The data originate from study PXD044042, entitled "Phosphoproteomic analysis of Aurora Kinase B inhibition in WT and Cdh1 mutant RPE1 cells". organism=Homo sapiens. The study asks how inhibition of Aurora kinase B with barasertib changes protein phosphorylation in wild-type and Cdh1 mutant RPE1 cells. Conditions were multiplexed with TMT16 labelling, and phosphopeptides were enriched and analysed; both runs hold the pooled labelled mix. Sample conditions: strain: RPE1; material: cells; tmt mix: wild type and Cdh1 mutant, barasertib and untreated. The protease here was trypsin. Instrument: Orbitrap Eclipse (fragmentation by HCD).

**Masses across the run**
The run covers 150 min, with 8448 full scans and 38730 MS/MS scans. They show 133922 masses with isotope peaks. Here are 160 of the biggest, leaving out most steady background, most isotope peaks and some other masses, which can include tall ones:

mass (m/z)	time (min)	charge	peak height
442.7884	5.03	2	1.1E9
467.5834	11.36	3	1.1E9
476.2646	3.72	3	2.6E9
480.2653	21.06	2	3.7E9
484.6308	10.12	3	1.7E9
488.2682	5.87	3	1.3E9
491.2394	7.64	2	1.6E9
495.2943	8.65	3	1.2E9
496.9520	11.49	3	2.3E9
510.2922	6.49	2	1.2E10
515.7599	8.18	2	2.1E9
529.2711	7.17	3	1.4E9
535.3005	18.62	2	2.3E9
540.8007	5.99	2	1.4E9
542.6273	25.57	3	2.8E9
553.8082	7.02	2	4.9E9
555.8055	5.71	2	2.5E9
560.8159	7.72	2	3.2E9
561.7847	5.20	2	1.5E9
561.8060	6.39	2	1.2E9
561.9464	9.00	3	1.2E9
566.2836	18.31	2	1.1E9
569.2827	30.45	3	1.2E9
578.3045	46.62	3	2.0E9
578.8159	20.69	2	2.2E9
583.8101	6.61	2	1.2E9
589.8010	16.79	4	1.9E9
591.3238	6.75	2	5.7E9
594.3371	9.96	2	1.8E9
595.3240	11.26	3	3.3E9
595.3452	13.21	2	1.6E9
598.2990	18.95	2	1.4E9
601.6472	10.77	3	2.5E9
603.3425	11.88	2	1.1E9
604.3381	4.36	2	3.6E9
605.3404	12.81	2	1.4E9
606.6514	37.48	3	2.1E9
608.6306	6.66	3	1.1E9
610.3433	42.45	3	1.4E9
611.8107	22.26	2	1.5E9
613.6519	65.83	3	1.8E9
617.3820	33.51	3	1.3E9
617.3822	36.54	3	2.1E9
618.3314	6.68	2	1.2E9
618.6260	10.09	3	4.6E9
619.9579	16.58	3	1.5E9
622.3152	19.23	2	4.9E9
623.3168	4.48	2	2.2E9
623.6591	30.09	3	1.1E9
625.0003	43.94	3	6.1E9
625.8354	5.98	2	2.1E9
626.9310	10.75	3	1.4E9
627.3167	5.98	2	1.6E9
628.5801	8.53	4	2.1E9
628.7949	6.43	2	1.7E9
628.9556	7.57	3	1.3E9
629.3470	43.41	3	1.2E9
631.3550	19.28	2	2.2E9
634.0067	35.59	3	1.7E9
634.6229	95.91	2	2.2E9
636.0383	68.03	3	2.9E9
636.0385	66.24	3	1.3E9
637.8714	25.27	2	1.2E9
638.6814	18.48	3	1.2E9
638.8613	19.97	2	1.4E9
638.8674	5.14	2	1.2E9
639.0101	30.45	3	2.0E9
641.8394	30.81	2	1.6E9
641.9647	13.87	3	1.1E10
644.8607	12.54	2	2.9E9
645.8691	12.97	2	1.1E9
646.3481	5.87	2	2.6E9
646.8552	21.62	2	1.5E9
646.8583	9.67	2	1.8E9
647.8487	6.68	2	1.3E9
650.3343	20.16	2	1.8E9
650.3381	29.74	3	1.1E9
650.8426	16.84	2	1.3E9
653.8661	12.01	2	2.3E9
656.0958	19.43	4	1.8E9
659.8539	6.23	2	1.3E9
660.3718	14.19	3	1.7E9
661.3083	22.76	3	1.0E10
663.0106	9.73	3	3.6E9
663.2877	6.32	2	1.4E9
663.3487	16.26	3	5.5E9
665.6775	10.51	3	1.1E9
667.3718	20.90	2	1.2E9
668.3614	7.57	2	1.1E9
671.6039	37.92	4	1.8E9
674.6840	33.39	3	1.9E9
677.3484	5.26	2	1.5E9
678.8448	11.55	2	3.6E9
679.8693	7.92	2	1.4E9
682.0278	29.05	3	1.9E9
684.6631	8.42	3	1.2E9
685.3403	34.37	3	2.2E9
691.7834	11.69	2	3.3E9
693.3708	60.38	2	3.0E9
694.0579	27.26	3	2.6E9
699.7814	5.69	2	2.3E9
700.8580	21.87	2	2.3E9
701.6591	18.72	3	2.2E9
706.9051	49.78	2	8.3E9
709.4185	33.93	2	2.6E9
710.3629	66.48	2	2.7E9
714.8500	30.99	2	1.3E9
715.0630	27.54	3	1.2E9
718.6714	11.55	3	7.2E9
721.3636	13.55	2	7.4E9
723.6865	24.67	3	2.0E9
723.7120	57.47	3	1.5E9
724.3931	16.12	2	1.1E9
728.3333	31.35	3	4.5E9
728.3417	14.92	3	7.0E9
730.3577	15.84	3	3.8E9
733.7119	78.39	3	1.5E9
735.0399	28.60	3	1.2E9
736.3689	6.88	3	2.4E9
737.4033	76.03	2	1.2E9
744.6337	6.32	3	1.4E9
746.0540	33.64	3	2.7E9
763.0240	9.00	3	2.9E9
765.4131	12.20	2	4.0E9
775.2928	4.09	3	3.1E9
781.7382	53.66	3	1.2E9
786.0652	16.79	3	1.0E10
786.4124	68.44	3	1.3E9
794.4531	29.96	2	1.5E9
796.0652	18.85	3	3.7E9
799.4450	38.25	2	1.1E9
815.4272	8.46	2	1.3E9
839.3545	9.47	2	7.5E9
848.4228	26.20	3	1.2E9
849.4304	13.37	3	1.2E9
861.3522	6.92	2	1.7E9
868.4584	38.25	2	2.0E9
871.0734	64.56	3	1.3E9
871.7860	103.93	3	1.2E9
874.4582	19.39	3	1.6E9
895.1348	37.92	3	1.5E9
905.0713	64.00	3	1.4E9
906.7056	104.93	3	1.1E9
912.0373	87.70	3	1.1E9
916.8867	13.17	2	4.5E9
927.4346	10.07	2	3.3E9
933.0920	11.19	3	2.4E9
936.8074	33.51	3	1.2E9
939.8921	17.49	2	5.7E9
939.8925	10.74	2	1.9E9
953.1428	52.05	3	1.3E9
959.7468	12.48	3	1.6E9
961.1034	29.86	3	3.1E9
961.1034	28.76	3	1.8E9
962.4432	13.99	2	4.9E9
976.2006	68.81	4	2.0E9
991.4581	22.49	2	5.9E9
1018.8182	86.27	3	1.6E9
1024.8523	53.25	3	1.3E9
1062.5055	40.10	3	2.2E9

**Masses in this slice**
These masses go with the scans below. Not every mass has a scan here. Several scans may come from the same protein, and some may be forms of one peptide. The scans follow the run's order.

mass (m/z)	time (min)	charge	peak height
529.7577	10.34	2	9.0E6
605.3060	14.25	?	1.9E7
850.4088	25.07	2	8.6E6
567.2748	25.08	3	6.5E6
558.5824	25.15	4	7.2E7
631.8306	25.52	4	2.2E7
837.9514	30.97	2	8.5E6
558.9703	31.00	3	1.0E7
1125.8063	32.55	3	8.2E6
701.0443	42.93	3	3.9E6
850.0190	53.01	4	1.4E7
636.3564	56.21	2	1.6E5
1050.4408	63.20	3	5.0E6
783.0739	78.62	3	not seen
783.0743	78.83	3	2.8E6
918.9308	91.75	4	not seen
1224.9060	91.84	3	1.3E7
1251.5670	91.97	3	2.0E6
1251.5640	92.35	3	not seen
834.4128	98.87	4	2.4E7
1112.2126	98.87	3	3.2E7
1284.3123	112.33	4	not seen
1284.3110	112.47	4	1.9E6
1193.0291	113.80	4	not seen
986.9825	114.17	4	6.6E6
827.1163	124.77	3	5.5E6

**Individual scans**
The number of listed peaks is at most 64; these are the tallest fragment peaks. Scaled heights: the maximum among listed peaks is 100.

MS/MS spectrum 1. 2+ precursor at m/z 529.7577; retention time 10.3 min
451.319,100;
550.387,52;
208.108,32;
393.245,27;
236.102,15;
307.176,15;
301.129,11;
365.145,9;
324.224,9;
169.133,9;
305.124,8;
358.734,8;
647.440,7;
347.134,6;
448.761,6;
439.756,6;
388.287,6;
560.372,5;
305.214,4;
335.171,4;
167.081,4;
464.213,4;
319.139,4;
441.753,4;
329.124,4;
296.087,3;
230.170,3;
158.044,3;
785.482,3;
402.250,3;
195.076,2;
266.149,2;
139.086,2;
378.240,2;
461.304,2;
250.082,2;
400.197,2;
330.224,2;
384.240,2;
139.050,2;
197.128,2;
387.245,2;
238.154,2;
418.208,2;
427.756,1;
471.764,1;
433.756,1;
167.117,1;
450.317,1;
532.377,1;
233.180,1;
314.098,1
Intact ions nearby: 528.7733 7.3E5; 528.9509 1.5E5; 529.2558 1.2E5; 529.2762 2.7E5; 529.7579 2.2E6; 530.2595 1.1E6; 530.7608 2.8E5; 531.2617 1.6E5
Peak assignments: -
Suggested sequence: no peptide assigned

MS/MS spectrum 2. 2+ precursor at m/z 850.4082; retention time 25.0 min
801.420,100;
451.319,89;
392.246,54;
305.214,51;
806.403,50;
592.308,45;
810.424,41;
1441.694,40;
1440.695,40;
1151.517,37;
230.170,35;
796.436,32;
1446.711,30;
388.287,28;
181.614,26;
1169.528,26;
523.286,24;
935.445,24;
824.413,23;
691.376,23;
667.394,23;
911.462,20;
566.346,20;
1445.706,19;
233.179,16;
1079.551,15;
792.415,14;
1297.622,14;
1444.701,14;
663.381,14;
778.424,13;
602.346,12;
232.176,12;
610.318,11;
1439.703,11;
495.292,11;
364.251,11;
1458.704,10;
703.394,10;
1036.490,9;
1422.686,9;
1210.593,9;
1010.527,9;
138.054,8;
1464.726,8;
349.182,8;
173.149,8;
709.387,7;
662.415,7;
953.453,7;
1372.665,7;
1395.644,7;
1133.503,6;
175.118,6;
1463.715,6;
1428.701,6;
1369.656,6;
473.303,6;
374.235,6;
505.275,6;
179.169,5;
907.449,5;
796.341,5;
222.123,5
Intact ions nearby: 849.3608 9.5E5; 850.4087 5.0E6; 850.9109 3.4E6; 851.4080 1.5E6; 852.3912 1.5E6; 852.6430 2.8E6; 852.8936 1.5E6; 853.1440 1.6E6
Peak assignments:
m/z 305.214: intact tag
m/z 364.251: a1
m/z 392.246: b1
m/z 451.319: y1
m/z 495.292: a2
m/z 505.275: b2-18
m/z 523.286: b2
m/z 566.346: y2
m/z 592.308: b3-98
m/z 667.394: y3
m/z 691.376: b4-98
m/z 778.424: y4-18
m/z 796.436: y4
m/z 801.420: precursor-98^2
m/z 806.403: b5-98
m/z 911.462: y5
m/z 935.445: b6-98
m/z 1010.527: y6
m/z 1036.490: b7-98
m/z 1079.551: y7-98
m/z 1151.517: b8-98
m/z 1210.593: y8-98
Suggested sequence: [+304.2071]-SMS[+79.9663]VDETDK[+304.2071], 0.99
Protein: Cordon-bleu protein-like 1 (COBLL1, Q53SF7)

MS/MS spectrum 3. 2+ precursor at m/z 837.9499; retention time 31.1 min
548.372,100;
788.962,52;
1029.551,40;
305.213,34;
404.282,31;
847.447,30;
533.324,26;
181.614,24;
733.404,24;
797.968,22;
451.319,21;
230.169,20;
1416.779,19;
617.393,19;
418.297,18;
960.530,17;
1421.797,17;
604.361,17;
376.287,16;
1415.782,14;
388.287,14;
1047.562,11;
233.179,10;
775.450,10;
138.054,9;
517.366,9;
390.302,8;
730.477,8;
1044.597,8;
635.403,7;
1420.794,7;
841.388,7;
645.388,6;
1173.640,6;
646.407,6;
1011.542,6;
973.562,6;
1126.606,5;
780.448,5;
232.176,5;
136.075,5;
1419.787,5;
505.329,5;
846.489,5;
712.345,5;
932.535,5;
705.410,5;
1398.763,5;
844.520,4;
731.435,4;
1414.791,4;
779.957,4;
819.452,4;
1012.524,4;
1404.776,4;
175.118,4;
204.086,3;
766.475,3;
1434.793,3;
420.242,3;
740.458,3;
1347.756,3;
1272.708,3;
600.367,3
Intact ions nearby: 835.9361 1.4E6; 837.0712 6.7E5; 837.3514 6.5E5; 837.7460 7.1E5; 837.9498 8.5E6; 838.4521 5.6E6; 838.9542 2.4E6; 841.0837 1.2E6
Peak assignments:
m/z 305.213: intact tag
m/z 376.287: a1
m/z 404.282: b1
m/z 451.319: y1
m/z 505.329: a2
m/z 533.324: b2
m/z 548.372: y2
m/z 604.361: b3
m/z 617.393: y3-98
m/z 705.410: a4
m/z 730.477: y4-98
m/z 733.404: b4
m/z 788.962: precursor-98^2
m/z 819.452: a5
m/z 844.520: y5-98
m/z 847.447: b5
m/z 932.535: a6
m/z 960.530: b6
m/z 973.562: y6-98
m/z 1029.551: b7-98
m/z 1044.597: y7-98
m/z 1126.606: b8-98
m/z 1173.640: y8-98
Suggested sequence: [+304.2071]-VEAENIS[+79.9663]PK[+304.2071], 0.99
Protein: Cordon-bleu protein-like 1 (COBLL1, Q53SF7)

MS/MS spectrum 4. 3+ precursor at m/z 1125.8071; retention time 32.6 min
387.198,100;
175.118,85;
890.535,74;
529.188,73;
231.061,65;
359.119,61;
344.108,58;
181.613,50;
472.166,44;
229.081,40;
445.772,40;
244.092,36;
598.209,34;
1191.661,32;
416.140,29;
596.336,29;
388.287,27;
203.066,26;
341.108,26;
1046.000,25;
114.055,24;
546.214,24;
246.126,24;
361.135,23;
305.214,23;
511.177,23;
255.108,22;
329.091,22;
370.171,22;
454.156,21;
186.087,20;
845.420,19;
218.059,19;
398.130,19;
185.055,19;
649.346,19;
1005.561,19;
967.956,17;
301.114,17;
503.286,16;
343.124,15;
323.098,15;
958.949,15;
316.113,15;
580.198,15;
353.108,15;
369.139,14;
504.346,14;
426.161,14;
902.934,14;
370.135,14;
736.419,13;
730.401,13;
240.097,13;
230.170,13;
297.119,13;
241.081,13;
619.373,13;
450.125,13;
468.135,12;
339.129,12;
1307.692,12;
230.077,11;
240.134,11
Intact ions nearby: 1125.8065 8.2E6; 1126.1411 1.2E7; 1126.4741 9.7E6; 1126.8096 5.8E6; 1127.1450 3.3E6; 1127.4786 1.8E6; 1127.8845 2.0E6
Peak assignments:
m/z 114.055: b1
m/z 175.118: y1
m/z 185.055: internal DS-18
m/z 186.087: internal QG
m/z 203.066: internal DS
m/z 218.059: internal GC[+57.0215]
m/z 229.081: b2
m/z 231.061: internal DD
m/z 244.092: internal DQ
m/z 301.114: internal DQG
m/z 305.214: intact tag
m/z 316.113: a3
m/z 344.108: b3
m/z 359.119: internal DDQ
m/z 370.171: y3-17
m/z 387.198: y3
m/z 416.140: internal DDQG
m/z 445.772: y5^2
m/z 454.156: b4-18
m/z 472.166: b4
m/z 503.286: y6^2
m/z 504.346: internal AK[+304.2071]
m/z 511.177: b5-18
m/z 529.188: b5
m/z 596.336: y8^2
m/z 619.373: internal DAK[+304.2071]
m/z 845.420: y13-98^2
m/z 890.535: y5
m/z 902.934: y14-98^2
m/z 1005.561: y6
m/z 1191.661: y8
Suggested sequence: [+42.0106]-ADDQGC[+57.0215]IEEQGVEDS[+79.9663]ANEDSVDAK[+304.2071]PDR, 0.90
Protein: Caspase-7 (CASP7, P55210)

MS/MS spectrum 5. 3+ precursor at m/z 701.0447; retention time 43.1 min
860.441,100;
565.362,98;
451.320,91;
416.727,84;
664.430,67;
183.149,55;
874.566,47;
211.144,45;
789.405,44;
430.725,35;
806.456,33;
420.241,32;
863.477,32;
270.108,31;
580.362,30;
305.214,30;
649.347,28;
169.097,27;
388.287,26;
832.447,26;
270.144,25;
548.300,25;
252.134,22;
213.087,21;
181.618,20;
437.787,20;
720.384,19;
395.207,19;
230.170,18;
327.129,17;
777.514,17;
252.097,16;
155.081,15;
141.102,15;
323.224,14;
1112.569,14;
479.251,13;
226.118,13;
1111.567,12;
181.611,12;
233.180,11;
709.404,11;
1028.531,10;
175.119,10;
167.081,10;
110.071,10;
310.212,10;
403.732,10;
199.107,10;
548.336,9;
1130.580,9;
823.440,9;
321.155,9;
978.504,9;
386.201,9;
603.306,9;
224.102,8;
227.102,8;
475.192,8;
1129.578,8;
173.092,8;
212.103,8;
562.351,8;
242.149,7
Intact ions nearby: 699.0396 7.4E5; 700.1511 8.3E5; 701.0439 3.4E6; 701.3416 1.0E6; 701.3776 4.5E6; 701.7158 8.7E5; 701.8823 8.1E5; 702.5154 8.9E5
Peak assignments:
m/z 141.102: internal AP-28
m/z 155.081: internal TA-18
m/z 169.097: internal AP
m/z 173.092: internal TA
m/z 183.149: internal PL-28
m/z 199.107: internal TP
m/z 211.144: internal PL
m/z 252.134: internal PAT-18
m/z 270.144: internal PAT
m/z 305.214: intact tag
m/z 310.212: internal PLV
m/z 420.241: b1
m/z 437.787: y5^2
m/z 451.320: y1
m/z 548.300: b2
m/z 548.336: y2-17
m/z 565.362: y2
m/z 649.347: b3
m/z 664.430: y3
m/z 720.384: b4
m/z 777.514: y4
m/z 789.405: b5-98
m/z 832.447: y13-18^2
m/z 860.441: b6-98
m/z 874.566: y5
m/z 1028.531: b8-98
m/z 1129.578: b9-98
m/z 1130.580: b9-98 iso1
Suggested sequence: [+304.2071]-DQTAS[+79.9663]APATPLVNK[+304.2071], 0.99
Protein: Cordon-bleu protein-like 1 (COBLL1, Q53SF7)

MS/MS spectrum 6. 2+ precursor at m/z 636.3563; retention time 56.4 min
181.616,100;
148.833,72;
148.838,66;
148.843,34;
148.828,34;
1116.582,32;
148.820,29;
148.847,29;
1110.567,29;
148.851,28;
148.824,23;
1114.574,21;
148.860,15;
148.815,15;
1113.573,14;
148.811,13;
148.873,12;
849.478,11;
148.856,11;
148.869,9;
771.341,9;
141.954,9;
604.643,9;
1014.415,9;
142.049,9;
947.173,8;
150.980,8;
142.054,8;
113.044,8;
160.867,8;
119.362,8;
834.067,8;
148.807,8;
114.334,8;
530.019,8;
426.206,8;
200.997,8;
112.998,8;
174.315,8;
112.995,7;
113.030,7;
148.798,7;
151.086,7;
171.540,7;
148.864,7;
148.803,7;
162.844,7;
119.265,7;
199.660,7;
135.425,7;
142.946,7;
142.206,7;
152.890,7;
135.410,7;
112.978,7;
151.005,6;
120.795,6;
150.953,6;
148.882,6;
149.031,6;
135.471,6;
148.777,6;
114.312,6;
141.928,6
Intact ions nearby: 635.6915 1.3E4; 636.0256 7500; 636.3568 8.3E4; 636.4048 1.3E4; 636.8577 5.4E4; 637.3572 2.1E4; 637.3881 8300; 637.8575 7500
Peak assignments: -
Suggested sequence: no reliable match

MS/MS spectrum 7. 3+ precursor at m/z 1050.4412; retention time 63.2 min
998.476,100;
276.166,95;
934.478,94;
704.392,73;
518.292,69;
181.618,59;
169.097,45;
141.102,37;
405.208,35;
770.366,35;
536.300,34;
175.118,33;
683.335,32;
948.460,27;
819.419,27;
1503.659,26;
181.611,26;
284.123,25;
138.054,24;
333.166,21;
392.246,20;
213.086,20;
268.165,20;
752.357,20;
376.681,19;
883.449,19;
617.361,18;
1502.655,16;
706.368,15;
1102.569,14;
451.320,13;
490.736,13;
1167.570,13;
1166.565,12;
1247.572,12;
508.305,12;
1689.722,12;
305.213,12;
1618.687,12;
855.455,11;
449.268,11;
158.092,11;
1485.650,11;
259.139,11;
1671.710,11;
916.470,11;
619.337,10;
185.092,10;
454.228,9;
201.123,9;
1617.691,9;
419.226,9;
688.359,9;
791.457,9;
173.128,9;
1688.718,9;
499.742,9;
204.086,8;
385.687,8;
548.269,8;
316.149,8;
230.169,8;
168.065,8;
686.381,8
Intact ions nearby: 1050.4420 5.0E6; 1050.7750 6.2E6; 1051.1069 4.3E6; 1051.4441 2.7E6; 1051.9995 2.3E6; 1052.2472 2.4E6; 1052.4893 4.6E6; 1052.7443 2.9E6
Peak assignments:
m/z 141.102: internal PA-28
m/z 158.092: y1-17
m/z 169.097: internal PA
m/z 173.128: internal SL-28
m/z 175.118: y1
m/z 185.092: internal DP-28
m/z 201.123: internal SL
m/z 213.086: internal DP
m/z 259.139: y2-17
m/z 268.165: internal PAV
m/z 276.166: y2
m/z 284.123: internal DPA
m/z 305.213: intact tag
m/z 316.149: internal SLD
m/z 392.246: b1
m/z 405.208: y3
m/z 449.268: b2
m/z 454.228: internal PAVAD
m/z 508.305: a3
m/z 518.292: y4
m/z 536.300: b3
m/z 617.361: y5
m/z 619.337: b4-64
m/z 683.335: b4
m/z 686.381: y6-18
m/z 704.392: y6
m/z 706.368: b5-64
m/z 752.357: b5-18
m/z 770.366: b5
m/z 819.419: y7
m/z 855.455: a6
m/z 883.449: b6
m/z 934.478: b7-64
m/z 948.460: y8
m/z 998.476: b7
m/z 1102.569: b9-64
m/z 1166.565: b9
m/z 1167.570: b9 iso1
m/z 1247.572: y11-98
Suggested sequence: [+304.2071]-SGSM[+15.9949]SLDPAVADGS[+79.9663]ESET[+79.9663]EDSVLETR, 0.50; else [+304.2071]-SGSM[+15.9949]SLDPAVADGS[+79.9663]ES[+79.9663]ETEDSVLETR, 0.45
The fragments leave the site open.
Protein: Ecotropic viral integration site 5 protein homolog (EVI5, O60447)

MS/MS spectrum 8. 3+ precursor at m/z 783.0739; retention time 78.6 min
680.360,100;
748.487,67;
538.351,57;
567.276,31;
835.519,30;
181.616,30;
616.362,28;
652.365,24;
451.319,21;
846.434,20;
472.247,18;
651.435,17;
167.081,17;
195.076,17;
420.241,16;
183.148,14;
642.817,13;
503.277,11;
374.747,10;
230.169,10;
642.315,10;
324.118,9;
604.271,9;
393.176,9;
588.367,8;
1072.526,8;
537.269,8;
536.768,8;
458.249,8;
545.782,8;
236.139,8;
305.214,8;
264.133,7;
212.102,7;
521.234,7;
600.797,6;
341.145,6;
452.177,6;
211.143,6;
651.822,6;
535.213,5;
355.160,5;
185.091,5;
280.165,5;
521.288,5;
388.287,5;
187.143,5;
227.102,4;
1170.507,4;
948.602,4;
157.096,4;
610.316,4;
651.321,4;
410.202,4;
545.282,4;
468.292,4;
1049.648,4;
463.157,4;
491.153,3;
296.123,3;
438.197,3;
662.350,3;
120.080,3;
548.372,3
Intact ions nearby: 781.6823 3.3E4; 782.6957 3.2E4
Peak assignments:
m/z 157.096: internal SP-28
m/z 167.081: internal SP-18
m/z 183.148: internal LP-28
m/z 185.091: internal SP
m/z 211.143: internal LP
m/z 227.102: internal PE
m/z 305.214: intact tag
m/z 355.160: internal PEQ
m/z 374.747: y4^2
m/z 420.241: b1
m/z 451.319: y1
m/z 491.153: internal PS[+79.9663]PE
m/z 503.277: b2-64
m/z 538.351: y2
m/z 567.276: b2
m/z 616.362: b3-64
m/z 651.435: y3
m/z 652.365: a3
m/z 662.350: b3-18
m/z 680.360: b3
m/z 748.487: y4
m/z 835.519: y5
m/z 846.434: b5-98
m/z 948.602: y6
m/z 1049.648: y7
m/z 1072.526: b7-98
m/z 1170.507: b7
Suggested sequence: [+304.2071]-DM[+15.9949]LPS[+79.9663]PEQTLSPLSK[+304.2071], 0.99
Protein: Cordon-bleu protein-like 1 (COBLL1, Q53SF7)

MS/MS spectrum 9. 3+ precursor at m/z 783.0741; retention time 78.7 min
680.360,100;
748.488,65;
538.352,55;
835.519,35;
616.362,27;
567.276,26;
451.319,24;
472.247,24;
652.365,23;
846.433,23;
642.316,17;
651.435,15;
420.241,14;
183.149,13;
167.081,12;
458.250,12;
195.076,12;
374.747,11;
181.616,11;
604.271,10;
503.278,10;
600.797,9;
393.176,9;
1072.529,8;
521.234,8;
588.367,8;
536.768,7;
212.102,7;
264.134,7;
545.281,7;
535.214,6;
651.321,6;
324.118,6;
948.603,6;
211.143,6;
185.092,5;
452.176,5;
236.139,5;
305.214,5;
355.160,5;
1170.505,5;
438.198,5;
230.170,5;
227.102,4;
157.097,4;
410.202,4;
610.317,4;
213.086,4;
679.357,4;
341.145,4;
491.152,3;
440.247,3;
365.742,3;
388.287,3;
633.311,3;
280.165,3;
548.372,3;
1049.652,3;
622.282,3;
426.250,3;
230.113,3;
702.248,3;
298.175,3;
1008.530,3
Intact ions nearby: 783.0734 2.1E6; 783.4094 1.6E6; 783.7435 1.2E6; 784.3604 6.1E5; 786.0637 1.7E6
Same precursor as scan 8 and at about the same time. Recurring here: that scan's y1, y2, y3, y4, y4^2, y5, y6 and y7.
Peak assignments:
m/z 157.097: internal SP-28
m/z 167.081: internal SP-18
m/z 183.149: internal LP-28
m/z 185.092: internal SP
m/z 211.143: internal LP
m/z 212.102: internal QT-18
m/z 227.102: internal PE
m/z 230.113: internal QT
m/z 280.165: internal LSP-18
m/z 298.175: internal LSP
m/z 305.214: intact tag
m/z 355.160: internal PEQ
m/z 365.742: y4-18^2
m/z 374.747: y4^2
m/z 420.241: b1
m/z 451.319: y1
m/z 491.152: internal PS[+79.9663]PE
m/z 503.278: b2-64
m/z 538.352: y2
m/z 567.276: b2
m/z 616.362: b3-64
m/z 651.435: y3
m/z 652.365: a3
m/z 680.360: b3
m/z 748.488: y4
m/z 835.519: y5
m/z 846.433: b5-98
m/z 948.603: y6
m/z 1049.652: y7
m/z 1072.529: b7-98
m/z 1170.505: b7
Suggested sequence: [+304.2071]-DM[+15.9949]LPS[+79.9663]PEQTLSPLSK[+304.2071], 0.99
Protein: Cordon-bleu protein-like 1 (COBLL1, Q53SF7)

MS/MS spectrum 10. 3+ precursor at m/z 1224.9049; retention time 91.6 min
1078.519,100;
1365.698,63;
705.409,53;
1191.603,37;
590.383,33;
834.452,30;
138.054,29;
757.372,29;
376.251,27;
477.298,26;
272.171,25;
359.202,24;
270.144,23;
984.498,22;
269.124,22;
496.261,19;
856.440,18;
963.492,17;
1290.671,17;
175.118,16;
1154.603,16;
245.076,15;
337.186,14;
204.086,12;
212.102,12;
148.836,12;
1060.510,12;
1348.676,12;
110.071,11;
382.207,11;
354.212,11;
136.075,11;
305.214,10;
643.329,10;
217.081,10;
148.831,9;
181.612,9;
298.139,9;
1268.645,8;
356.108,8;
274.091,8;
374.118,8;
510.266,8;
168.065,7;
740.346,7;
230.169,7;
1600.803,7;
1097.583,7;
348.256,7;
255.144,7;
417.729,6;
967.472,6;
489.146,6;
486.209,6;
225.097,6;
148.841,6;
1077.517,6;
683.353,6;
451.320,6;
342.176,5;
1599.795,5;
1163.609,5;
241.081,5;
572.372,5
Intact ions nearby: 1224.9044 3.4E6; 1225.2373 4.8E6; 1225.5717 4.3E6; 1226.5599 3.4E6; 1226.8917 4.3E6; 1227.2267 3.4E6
Peak assignments:
m/z 110.071: Imm-H
m/z 136.075: Imm-Y
m/z 175.118: y1
m/z 212.102: internal PN
m/z 217.081: internal SE
m/z 225.097: internal HS
m/z 245.076: internal DE
m/z 255.144: y2-17
m/z 269.124: internal PNG
m/z 272.171: y2
m/z 305.214: intact tag
m/z 342.176: y3-17
m/z 348.256: a1
m/z 356.108: internal DEE-18
m/z 359.202: y3
m/z 374.118: internal DEE
m/z 376.251: b1
m/z 382.207: internal PNGL
m/z 477.298: b2
m/z 486.209: internal NFHS
m/z 489.146: internal DEED
m/z 496.261: y4
m/z 510.266: internal PNGLQ
m/z 572.372: b3-18
m/z 590.383: b3
m/z 643.329: y5
m/z 683.353: y12^2
m/z 705.409: b4
m/z 740.346: y6-17
m/z 757.372: y6
m/z 834.452: b5
m/z 856.440: y7
m/z 963.492: b6
m/z 967.472: y8-17
m/z 984.498: y8
m/z 1060.510: b7-18
m/z 1078.519: b7
m/z 1097.583: y9
m/z 1154.603: y10
m/z 1163.609: a8
m/z 1191.603: b8
m/z 1268.645: y11
m/z 1290.671: b9
m/z 1348.676: y12-17
m/z 1365.698: y12
m/z 1599.795: y14
m/z 1600.803: y14 iso1
Suggested sequence: [+304.2071]-ATLDEEDLVDS[+79.9663]LSEGDAYPNGLQVNFHSPR, 0.60; else [+304.2071]-ATLDEEDLVDSLS[+79.9663]EGDAYPNGLQVNFHSPR, 0.40
The fragments leave the site open.
Protein: Endothelin-converting enzyme 1 (ECE1, P42892)

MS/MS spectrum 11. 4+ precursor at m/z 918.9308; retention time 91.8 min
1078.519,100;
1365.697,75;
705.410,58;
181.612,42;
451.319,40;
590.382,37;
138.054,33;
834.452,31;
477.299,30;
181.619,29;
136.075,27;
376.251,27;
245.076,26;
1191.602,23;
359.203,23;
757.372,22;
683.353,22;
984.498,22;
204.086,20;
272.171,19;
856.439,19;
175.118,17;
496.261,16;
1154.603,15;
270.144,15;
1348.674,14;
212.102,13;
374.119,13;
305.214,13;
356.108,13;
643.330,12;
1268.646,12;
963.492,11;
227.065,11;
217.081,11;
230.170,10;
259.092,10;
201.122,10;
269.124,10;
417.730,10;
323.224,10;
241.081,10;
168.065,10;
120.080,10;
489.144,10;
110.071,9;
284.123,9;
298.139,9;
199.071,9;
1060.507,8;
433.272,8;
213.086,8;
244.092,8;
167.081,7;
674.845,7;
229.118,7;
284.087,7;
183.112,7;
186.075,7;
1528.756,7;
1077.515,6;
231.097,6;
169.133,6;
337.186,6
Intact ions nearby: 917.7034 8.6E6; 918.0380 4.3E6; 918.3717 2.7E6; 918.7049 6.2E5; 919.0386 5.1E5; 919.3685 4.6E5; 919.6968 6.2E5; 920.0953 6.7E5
Peak assignments:
m/z 110.071: Imm-H
m/z 120.080: Imm-F
m/z 136.075: Imm-Y
m/z 175.118: y1
m/z 183.112: internal LS-18
m/z 199.071: internal SE-18
m/z 201.122: internal LS
m/z 212.102: internal PN
m/z 217.081: internal SE
m/z 227.065: internal DE-18
m/z 229.118: internal LD
m/z 231.097: internal EE-28
m/z 241.081: internal EE-18
m/z 244.092: internal GDA
m/z 245.076: internal DE
m/z 259.092: internal EE
m/z 269.124: internal PNG
m/z 272.171: y2
m/z 305.214: intact tag
m/z 356.108: internal DEE-18
m/z 359.203: y3
m/z 374.119: internal DEE
m/z 376.251: b1
m/z 477.299: b2
m/z 489.144: internal DEED
m/z 496.261: y4
m/z 590.382: b3
m/z 643.330: y5
m/z 674.845: y12-17^2
m/z 683.353: y12^2
m/z 705.410: b4
m/z 757.372: y6
m/z 834.452: b5
m/z 856.439: y7
m/z 963.492: b6
m/z 984.498: y8
m/z 1060.507: b7-18
m/z 1078.519: b7
m/z 1154.603: y10
m/z 1191.602: b8
m/z 1268.646: y11
m/z 1348.674: y12-17
m/z 1365.697: y12
m/z 1528.756: y13
Suggested sequence: [+304.2071]-ATLDEEDLVDS[+79.9663]LSEGDAYPNGLQVNFHSPR, 0.50; else [+304.2071]-ATLDEEDLVDSLS[+79.9663]EGDAYPNGLQVNFHSPR, 0.45
The fragments leave the site open.
Protein: Endothelin-converting enzyme 1 (ECE1, P42892)

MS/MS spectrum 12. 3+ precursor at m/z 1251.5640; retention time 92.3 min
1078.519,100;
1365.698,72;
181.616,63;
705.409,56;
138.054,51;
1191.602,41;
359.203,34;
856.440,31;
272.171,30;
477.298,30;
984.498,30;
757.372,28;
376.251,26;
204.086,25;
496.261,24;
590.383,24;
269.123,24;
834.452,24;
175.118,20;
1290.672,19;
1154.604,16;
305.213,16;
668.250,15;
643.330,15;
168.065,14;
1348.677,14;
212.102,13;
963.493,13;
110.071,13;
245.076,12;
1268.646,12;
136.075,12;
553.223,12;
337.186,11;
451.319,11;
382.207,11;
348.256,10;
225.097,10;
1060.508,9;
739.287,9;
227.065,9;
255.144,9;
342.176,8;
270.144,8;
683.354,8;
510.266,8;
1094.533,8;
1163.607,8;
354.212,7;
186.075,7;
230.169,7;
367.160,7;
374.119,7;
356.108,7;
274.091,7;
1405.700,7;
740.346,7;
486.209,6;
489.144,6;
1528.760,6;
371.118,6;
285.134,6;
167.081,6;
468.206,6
Peak assignments:
m/z 110.071: Imm-H
m/z 136.075: Imm-Y
m/z 175.118: y1
m/z 212.102: internal PN
m/z 225.097: internal HS
m/z 227.065: internal DE-18
m/z 245.076: internal DE
m/z 255.144: y2-17
m/z 269.123: internal PNG
m/z 272.171: y2
m/z 285.134: internal FH
m/z 305.213: intact tag
m/z 342.176: y3-17
m/z 348.256: a1
m/z 356.108: internal DEE-18
m/z 359.203: y3
m/z 374.119: internal DEE
m/z 376.251: b1
m/z 382.207: internal PNGL
m/z 477.298: b2
m/z 486.209: internal NFHS
m/z 489.144: internal DEED
m/z 496.261: y4
m/z 510.266: internal PNGLQ
m/z 590.383: b3
m/z 643.330: y5
m/z 683.354: y12^2
m/z 705.409: b4
m/z 740.346: y6-17
m/z 757.372: y6
m/z 834.452: b5
m/z 856.440: y7
m/z 963.493: b6
m/z 984.498: y8
m/z 1060.508: b7-18
m/z 1078.519: b7
m/z 1154.604: y10
m/z 1163.607: a8
m/z 1191.602: b8
m/z 1268.646: y11
m/z 1290.672: b9
m/z 1348.677: y12-17
m/z 1365.698: y12
m/z 1405.700: b10
m/z 1528.760: y13
Suggested sequence: [+304.2071]-ATLDEEDLVDS[+79.9663]LS[+79.9663]EGDAYPNGLQVNFHSPR, 0.95
Protein: Endothelin-converting enzyme 1 (ECE1, P42892)

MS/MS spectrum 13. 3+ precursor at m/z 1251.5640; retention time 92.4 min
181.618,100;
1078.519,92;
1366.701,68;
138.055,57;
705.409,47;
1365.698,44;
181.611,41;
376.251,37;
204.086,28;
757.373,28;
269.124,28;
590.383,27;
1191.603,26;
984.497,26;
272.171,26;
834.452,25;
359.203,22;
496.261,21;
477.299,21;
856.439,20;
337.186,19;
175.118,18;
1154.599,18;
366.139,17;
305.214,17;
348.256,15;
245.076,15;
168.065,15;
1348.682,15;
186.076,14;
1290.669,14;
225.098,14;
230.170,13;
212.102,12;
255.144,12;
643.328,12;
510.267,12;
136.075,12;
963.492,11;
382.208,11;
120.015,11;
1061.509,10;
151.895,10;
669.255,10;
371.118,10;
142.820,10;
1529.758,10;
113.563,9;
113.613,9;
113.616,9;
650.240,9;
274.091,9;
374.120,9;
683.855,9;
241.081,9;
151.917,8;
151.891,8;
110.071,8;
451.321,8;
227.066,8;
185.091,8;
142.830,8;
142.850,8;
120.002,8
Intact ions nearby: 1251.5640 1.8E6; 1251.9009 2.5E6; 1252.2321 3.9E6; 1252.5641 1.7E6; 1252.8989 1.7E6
The same precursor as scan 12 and at about the same time. Recurring here: that scan's y3, y4, y5, y6, y7, y8, y10 and y12.
Peak assignments:
m/z 110.071: Imm-H
m/z 136.075: Imm-Y
m/z 175.118: y1
m/z 185.091: internal SP
m/z 212.102: internal PN
m/z 225.098: internal HS
m/z 227.066: internal DE-18
m/z 245.076: internal DE
m/z 255.144: y2-17
m/z 269.124: internal PNG
m/z 272.171: y2
m/z 305.214: intact tag
m/z 348.256: a1
m/z 359.203: y3
m/z 374.120: internal DEE
m/z 376.251: b1
m/z 382.208: internal PNGL
m/z 477.299: b2
m/z 496.261: y4
m/z 510.267: internal PNGLQ
m/z 590.383: b3
m/z 643.328: y5
m/z 705.409: b4
m/z 757.373: y6
m/z 834.452: b5
m/z 856.439: y7
m/z 963.492: b6
m/z 984.497: y8
m/z 1078.519: b7
m/z 1154.599: y10
m/z 1191.603: b8
m/z 1290.669: b9
m/z 1348.682: y12-17
m/z 1365.698: y12
m/z 1366.701: y12 iso1
Suggested sequence: [+304.2071]-ATLDEEDLVDS[+79.9663]LS[+79.9663]EGDAYPNGLQVNFHSPR, 0.55; else [+304.2071]-ATLDEEDLVDS[+79.9663]LSEGDAY[+79.9663]PNGLQVNFHSPR, 0.30; else [+304.2071]-ATLDEEDLVDSLS[+79.9663]EGDAY[+79.9663]PNGLQVNFHSPR, 0.15
The fragments leave the site open.
Protein: Endothelin-converting enzyme 1 (ECE1, P42892)

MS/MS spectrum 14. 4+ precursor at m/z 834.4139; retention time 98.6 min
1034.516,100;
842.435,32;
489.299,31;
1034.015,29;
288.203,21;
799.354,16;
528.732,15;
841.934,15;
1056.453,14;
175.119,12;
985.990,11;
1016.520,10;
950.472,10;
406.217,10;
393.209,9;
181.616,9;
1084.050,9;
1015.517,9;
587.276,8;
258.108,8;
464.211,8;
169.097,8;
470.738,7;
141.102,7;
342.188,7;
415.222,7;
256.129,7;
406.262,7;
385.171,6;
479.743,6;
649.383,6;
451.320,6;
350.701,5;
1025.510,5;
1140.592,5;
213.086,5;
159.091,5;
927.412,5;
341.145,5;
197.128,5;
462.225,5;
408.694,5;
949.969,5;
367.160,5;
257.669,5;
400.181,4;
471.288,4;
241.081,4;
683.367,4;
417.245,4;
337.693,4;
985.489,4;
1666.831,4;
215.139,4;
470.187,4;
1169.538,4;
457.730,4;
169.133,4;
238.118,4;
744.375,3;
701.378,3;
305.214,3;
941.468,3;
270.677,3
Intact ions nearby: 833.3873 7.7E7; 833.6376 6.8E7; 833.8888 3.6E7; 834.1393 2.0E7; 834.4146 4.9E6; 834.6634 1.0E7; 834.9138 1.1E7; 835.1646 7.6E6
Peak assignments:
m/z 159.091: Imm-W
m/z 175.119: y1
m/z 238.118: internal PAS-18
m/z 256.129: internal PAS
m/z 288.203: y2
m/z 305.214: intact tag
m/z 341.145: internal PDQ
m/z 385.171: internal PASE
m/z 406.262: b1
m/z 417.245: y3
m/z 470.187: internal PDQE
m/z 489.299: b2-98
m/z 587.276: b2
m/z 701.378: b4-98
m/z 799.354: b4
m/z 841.934: y13^2
m/z 927.412: b5
m/z 949.969: y15^2
m/z 950.472: y15^2 iso1
m/z 985.489: y16^2
m/z 1015.517: y8
m/z 1016.520: y8 iso1
m/z 1025.510: y17-17^2
m/z 1034.015: y17^2
m/z 1056.453: b6
m/z 1169.538: b7
Suggested sequence: [+304.2071]-TT[+79.9663]PDQELVPASEPVWERPWSVEEIR, 0.99
Protein: WASH complex subunit 2C (WASHC2C, Q9Y4E1)

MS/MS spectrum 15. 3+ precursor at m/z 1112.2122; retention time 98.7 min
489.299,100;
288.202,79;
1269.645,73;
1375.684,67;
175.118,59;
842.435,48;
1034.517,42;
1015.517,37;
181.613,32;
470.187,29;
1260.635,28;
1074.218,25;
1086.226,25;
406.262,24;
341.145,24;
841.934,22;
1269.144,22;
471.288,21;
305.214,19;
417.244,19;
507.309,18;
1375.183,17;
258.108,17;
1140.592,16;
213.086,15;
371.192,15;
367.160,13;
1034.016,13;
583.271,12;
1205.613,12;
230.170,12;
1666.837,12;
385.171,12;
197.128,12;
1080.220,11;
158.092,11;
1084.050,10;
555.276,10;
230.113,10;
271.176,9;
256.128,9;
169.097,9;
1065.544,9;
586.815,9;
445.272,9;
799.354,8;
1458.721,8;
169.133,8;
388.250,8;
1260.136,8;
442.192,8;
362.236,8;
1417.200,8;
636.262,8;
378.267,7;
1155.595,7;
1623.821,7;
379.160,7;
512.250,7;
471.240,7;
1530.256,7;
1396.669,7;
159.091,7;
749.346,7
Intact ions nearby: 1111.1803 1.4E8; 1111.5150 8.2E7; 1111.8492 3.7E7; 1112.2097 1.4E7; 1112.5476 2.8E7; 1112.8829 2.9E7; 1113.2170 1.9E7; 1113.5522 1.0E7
The same neutral mass as scan 14, in a different charge state and at about the same time. Shared peaks include scan 14's b1, b4, y1, y2, y3, y8, y13^2 and y17^2.
Peak assignments:
m/z 158.092: y1-17
m/z 159.091: Imm-W
m/z 175.118: y1
m/z 256.128: internal PAS
m/z 271.176: y2-17
m/z 288.202: y2
m/z 305.214: intact tag
m/z 341.145: internal PDQ
m/z 371.192: internal QEL
m/z 378.267: a1
m/z 385.171: internal PASE
m/z 406.262: b1
m/z 417.244: y3
m/z 470.187: internal PDQE
m/z 471.240: internal VEEI
m/z 489.299: b2-98
m/z 512.250: internal EPVW
m/z 583.271: internal PDQEL
m/z 799.354: b4
m/z 841.934: y13^2
m/z 1015.517: y8
m/z 1034.016: y17^2
m/z 1260.136: y21-17^2
Suggested sequence: [+304.2071]-TT[+79.9663]PDQELVPASEPVWERPWSVEEIR, 0.90
Protein: WASH complex subunit 2C (WASHC2C, Q9Y4E1)

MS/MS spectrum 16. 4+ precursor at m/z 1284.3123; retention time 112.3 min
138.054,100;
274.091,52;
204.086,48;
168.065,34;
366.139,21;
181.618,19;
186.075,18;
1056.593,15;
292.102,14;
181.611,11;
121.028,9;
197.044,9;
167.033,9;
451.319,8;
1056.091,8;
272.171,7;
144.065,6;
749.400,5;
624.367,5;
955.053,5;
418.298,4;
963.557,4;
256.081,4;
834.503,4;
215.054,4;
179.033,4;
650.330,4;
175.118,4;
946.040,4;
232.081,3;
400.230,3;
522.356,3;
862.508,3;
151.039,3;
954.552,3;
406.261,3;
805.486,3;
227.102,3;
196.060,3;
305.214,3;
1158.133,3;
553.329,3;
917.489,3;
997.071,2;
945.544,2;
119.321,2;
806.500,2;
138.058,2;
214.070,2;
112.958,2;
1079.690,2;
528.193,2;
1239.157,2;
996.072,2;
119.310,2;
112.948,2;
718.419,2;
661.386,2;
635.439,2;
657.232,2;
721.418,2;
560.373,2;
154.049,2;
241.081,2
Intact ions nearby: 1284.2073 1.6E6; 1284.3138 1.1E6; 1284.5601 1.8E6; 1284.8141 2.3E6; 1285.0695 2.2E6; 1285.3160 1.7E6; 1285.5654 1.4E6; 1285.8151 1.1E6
Peak assignments:
m/z 138.054: ox HexNAc fragment
m/z 144.065: ox HexNAc fragment
m/z 168.065: ox HexNAc-2H2O
m/z 186.075: ox HexNAc-H2O
m/z 204.086: ox HexNAc
m/z 274.091: ox NeuAc-H2O
m/z 292.102: ox NeuAc
m/z 305.214: intact tag
m/z 366.139: ox HexHexNAc
m/z 418.298: b1
m/z 451.319: y1
m/z 522.356: y2
m/z 528.193: ox Hex2HexNAc
m/z 657.232: ox HexHexNAcNeuAc
m/z 718.419: b4
m/z 805.486: y4
m/z 862.508: y5
m/z 945.544: b6
m/z 954.552: Y0^2
m/z 955.053: Y0^2 iso1
m/z 963.557: y6
m/z 1056.091: Y1^2
m/z 1056.593: Y1^2 iso1
Suggested sequence: [+304.2071]-LGGWN[+3226.1323]ITGPWAK[+304.2071], 0.90
Protein: Endothelin-converting enzyme 1 (ECE1, P42892)

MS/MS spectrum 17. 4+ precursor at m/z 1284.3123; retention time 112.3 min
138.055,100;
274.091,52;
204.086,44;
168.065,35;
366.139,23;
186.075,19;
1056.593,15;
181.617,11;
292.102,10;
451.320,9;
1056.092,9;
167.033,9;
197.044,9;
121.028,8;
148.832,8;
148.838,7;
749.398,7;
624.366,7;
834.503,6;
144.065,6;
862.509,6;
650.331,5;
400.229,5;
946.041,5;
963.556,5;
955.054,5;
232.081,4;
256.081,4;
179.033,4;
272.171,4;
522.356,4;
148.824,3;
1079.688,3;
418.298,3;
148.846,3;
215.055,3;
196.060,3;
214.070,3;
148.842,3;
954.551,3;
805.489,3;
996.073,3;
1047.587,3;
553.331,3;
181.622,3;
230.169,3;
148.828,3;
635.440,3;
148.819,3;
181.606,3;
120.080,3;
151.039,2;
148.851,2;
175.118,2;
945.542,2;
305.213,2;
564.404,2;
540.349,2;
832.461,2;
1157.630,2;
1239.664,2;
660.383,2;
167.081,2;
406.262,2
Peak assignments:
m/z 138.055: ox HexNAc fragment
m/z 144.065: ox HexNAc fragment
m/z 168.065: ox HexNAc-2H2O
m/z 186.075: ox HexNAc-H2O
m/z 204.086: ox HexNAc
m/z 274.091: ox NeuAc-H2O
m/z 292.102: ox NeuAc
m/z 305.213: intact tag
m/z 366.139: ox HexHexNAc
m/z 418.298: b1
m/z 451.320: y1
m/z 522.356: y2
m/z 805.489: y4
m/z 832.461: b5
m/z 862.509: y5
m/z 945.542: b6
m/z 954.551: Y0^2
m/z 955.054: Y0^2 iso1
m/z 963.556: y6
m/z 1056.092: Y1^2
m/z 1056.593: Y1^2 iso1
m/z 1157.630: Y2^2
Suggested sequence: [+304.2071]-LGGWN[+3226.1323]ITGPWAK[+304.2071], 0.90
Protein: Endothelin-converting enzyme 1 (ECE1, P42892)

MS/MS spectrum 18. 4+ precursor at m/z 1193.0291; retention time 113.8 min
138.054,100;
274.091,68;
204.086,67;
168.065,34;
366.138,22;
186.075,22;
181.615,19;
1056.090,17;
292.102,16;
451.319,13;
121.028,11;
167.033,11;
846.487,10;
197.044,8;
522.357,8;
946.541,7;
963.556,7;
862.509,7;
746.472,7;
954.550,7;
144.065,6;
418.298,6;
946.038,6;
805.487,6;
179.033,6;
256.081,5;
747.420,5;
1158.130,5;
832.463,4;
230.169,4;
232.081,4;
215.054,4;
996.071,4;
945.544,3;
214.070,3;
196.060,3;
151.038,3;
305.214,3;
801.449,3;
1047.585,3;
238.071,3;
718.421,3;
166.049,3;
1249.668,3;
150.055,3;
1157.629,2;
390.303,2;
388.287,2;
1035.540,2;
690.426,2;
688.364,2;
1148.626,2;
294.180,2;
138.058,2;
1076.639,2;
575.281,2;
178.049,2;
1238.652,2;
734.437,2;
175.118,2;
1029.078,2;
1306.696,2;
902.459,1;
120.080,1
Peak assignments:
m/z 138.054: ox HexNAc fragment
m/z 144.065: ox HexNAc fragment
m/z 168.065: ox HexNAc-2H2O
m/z 186.075: ox HexNAc-H2O
m/z 204.086: ox HexNAc
m/z 274.091: ox NeuAc-H2O
m/z 292.102: ox NeuAc
m/z 305.214: intact tag
m/z 366.138: ox HexHexNAc
m/z 390.303: a1
m/z 418.298: b1
m/z 451.319: y1
m/z 522.357: y2
m/z 690.426: y3-18
m/z 718.421: b4
m/z 805.487: y4
m/z 832.463: b5
m/z 862.509: y5
m/z 945.544: b6
m/z 954.550: Y0^2
m/z 963.556: y6
m/z 1056.090: Y1^2
m/z 1076.639: y7
m/z 1157.629: Y2^2
m/z 1158.130: Y2^2 iso1
m/z 1238.652: Y3^2
Suggested sequence: [+304.2071]-LGGWN[+2861.0001]ITGPWAK[+304.2071], 0.90
Protein: Endothelin-converting enzyme 1 (ECE1, P42892)

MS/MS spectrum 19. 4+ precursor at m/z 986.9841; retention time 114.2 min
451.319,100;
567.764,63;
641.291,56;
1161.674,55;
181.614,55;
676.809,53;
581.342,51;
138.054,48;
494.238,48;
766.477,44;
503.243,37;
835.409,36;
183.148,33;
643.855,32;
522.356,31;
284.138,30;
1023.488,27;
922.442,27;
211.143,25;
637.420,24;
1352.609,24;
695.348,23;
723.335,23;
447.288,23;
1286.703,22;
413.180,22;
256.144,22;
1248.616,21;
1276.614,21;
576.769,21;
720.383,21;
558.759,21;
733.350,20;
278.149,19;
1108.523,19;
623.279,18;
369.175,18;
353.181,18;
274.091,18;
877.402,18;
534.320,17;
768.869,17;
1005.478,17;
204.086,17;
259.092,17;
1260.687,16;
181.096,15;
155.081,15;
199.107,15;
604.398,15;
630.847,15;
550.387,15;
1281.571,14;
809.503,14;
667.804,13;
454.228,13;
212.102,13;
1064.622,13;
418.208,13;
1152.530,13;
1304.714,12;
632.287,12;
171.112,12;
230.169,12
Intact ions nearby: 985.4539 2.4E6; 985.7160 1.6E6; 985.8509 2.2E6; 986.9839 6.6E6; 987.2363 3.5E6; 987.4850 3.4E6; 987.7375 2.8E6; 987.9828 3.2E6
Peak assignments:
m/z 212.102: internal GGP
m/z 369.175: internal PGVD
m/z 413.180: internal PWE
m/z 447.288: b2
m/z 451.319: y1
m/z 522.356: y2
m/z 534.320: b3
m/z 720.383: b5
m/z 766.477: y4
m/z 835.409: b6
m/z 922.442: b7
m/z 1005.478: b8-18
m/z 1023.488: b8
m/z 1152.530: b9
m/z 1248.616: y8
m/z 1281.571: b10
m/z 1304.714: y10-98
m/z 1352.609: b11
Suggested sequence: [+304.2071]-AASGEDSTEEALAAAAAPWEGGPVPGVDTS[+79.9663]PFAK[+304.2071], 0.75; else [+304.2071]-AASGEDSTEEALAAAAAPWEGGPVPGVDT[+79.9663]SPFAK[+304.2071], 0.15
The fragments leave the site open.
Protein: WASH complex subunit 2C (WASHC2C, Q9Y4E1)

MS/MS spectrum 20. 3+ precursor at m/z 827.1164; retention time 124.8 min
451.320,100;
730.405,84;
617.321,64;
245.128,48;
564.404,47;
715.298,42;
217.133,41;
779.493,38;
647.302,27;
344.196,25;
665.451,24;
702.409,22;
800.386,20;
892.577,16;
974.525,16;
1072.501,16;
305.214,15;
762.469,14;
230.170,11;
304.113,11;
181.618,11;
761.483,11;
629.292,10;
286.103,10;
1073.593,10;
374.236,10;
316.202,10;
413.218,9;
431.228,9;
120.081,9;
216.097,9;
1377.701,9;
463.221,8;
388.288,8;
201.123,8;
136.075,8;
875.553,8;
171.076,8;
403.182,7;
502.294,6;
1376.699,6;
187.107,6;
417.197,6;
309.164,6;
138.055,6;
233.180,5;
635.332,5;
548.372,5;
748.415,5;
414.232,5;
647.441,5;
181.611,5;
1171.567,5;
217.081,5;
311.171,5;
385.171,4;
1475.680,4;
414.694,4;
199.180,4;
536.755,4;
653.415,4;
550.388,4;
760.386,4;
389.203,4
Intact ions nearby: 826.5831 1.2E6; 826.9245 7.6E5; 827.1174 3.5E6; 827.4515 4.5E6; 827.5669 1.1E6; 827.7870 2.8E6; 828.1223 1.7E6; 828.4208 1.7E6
Peak assignments:
m/z 120.081: Imm-F
m/z 187.107: internal VS
m/z 216.097: internal NT
m/z 217.081: internal TD
m/z 217.133: internal PF-28
m/z 245.128: internal PF
m/z 286.103: internal STD-18
m/z 304.113: internal STD
m/z 305.214: intact tag
m/z 344.196: internal PFV
m/z 403.182: internal VSTD
m/z 417.197: internal STDI
m/z 431.228: internal PFVS
m/z 451.320: y1
m/z 502.294: b2-98
m/z 564.404: y2
m/z 617.321: b3-98
m/z 647.302: internal PFVSTD
m/z 647.441: y3-18
m/z 665.451: y3
m/z 715.298: b3
m/z 730.405: b4-98
m/z 761.483: y4-18
m/z 762.469: y4-17
m/z 779.493: y4
m/z 875.553: y5-17
m/z 892.577: y5
m/z 974.525: b6-98
m/z 1072.501: b6
m/z 1073.593: b7-98
m/z 1171.567: b7
m/z 1376.699: b10-98
m/z 1377.701: b10-98 iso1
Suggested sequence: [+304.2071]-S[+79.9663]QDIPFVSTDIINTLK[+304.2071], 0.99
Protein: Cordon-bleu protein-like 1 (COBLL1, Q53SF7)

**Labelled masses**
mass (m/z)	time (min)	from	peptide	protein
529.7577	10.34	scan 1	unassigned	-
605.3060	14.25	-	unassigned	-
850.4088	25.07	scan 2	[+304.2071]-SMS[+79.9663]VDETDK[+304.2071]	COBLL1
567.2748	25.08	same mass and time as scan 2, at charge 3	[+304.2071]-SMS[+79.9663]VDETDK[+304.2071]	COBLL1
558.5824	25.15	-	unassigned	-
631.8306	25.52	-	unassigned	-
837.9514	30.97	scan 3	[+304.2071]-VEAENIS[+79.9663]PK[+304.2071]	COBLL1
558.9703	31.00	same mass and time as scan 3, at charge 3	[+304.2071]-VEAENIS[+79.9663]PK[+304.2071]	COBLL1
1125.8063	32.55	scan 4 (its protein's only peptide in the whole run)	[+42.0106]-ADDQGC[+57.0215]IEEQGVEDS[+79.9663]ANEDSVDAK[+304.2071]PDR	CASP7 (rests on one peptide)
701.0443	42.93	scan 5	[+304.2071]-DQTAS[+79.9663]APATPLVNK[+304.2071]	COBLL1
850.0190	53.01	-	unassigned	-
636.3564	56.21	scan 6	unassigned	-
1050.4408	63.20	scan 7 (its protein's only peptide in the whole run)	[+304.2071]-SGSM[+15.9949]SLDPAVADGS[+79.9663]ESET[+79.9663]EDSVLETR (site uncertain)	EVI5 (rests on one peptide)
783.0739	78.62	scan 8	[+304.2071]-DM[+15.9949]LPS[+79.9663]PEQTLSPLSK[+304.2071]	COBLL1
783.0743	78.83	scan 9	[+304.2071]-DM[+15.9949]LPS[+79.9663]PEQTLSPLSK[+304.2071]	COBLL1
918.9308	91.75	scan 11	[+304.2071]-ATLDEEDLVDS[+79.9663]LSEGDAYPNGLQVNFHSPR (site uncertain)	ECE1
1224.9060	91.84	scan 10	[+304.2071]-ATLDEEDLVDS[+79.9663]LSEGDAYPNGLQVNFHSPR (site uncertain)	ECE1
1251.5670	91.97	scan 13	[+304.2071]-ATLDEEDLVDS[+79.9663]LS[+79.9663]EGDAYPNGLQVNFHSPR (site uncertain)	ECE1
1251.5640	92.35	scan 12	[+304.2071]-ATLDEEDLVDS[+79.9663]LS[+79.9663]EGDAYPNGLQVNFHSPR	ECE1
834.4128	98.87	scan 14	[+304.2071]-TT[+79.9663]PDQELVPASEPVWERPWSVEEIR	WASHC2C
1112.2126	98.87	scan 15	[+304.2071]-TT[+79.9663]PDQELVPASEPVWERPWSVEEIR	WASHC2C
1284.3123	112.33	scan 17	[+304.2071]-LGGWN[+3226.1323]ITGPWAK[+304.2071]	ECE1
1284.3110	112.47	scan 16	[+304.2071]-LGGWN[+3226.1323]ITGPWAK[+304.2071]	ECE1
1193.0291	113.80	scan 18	[+304.2071]-LGGWN[+2861.0001]ITGPWAK[+304.2071]	ECE1
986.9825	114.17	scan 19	[+304.2071]-AASGEDSTEEALAAAAAPWEGGPVPGVDTS[+79.9663]PFAK[+304.2071] (site uncertain)	WASHC2C
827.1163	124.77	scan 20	[+304.2071]-S[+79.9663]QDIPFVSTDIINTLK[+304.2071]	COBLL1

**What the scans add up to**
- Scans 2, 3, 5, 8, 9 and 20: 5 peptides of Cordon-bleu protein-like 1 (COBLL1, Q53SF7). These scans cover residues 252-265, 324-332, 432-456 and 907-921 of its 1128 residues.
- Scans 10, 11, 12, 13, 16, 17 and 18: 2 peptides of Endothelin-converting enzyme 1 (ECE1, P42892). These scans cover residues 24-53 and 206-217 of its 770 residues.
- Scans 14, 15 and 19: 2 peptides of WASH complex subunit 2C (WASHC2C, Q9Y4E1). These scans cover residues 5-29 and 1085-1118 of its 1341 residues.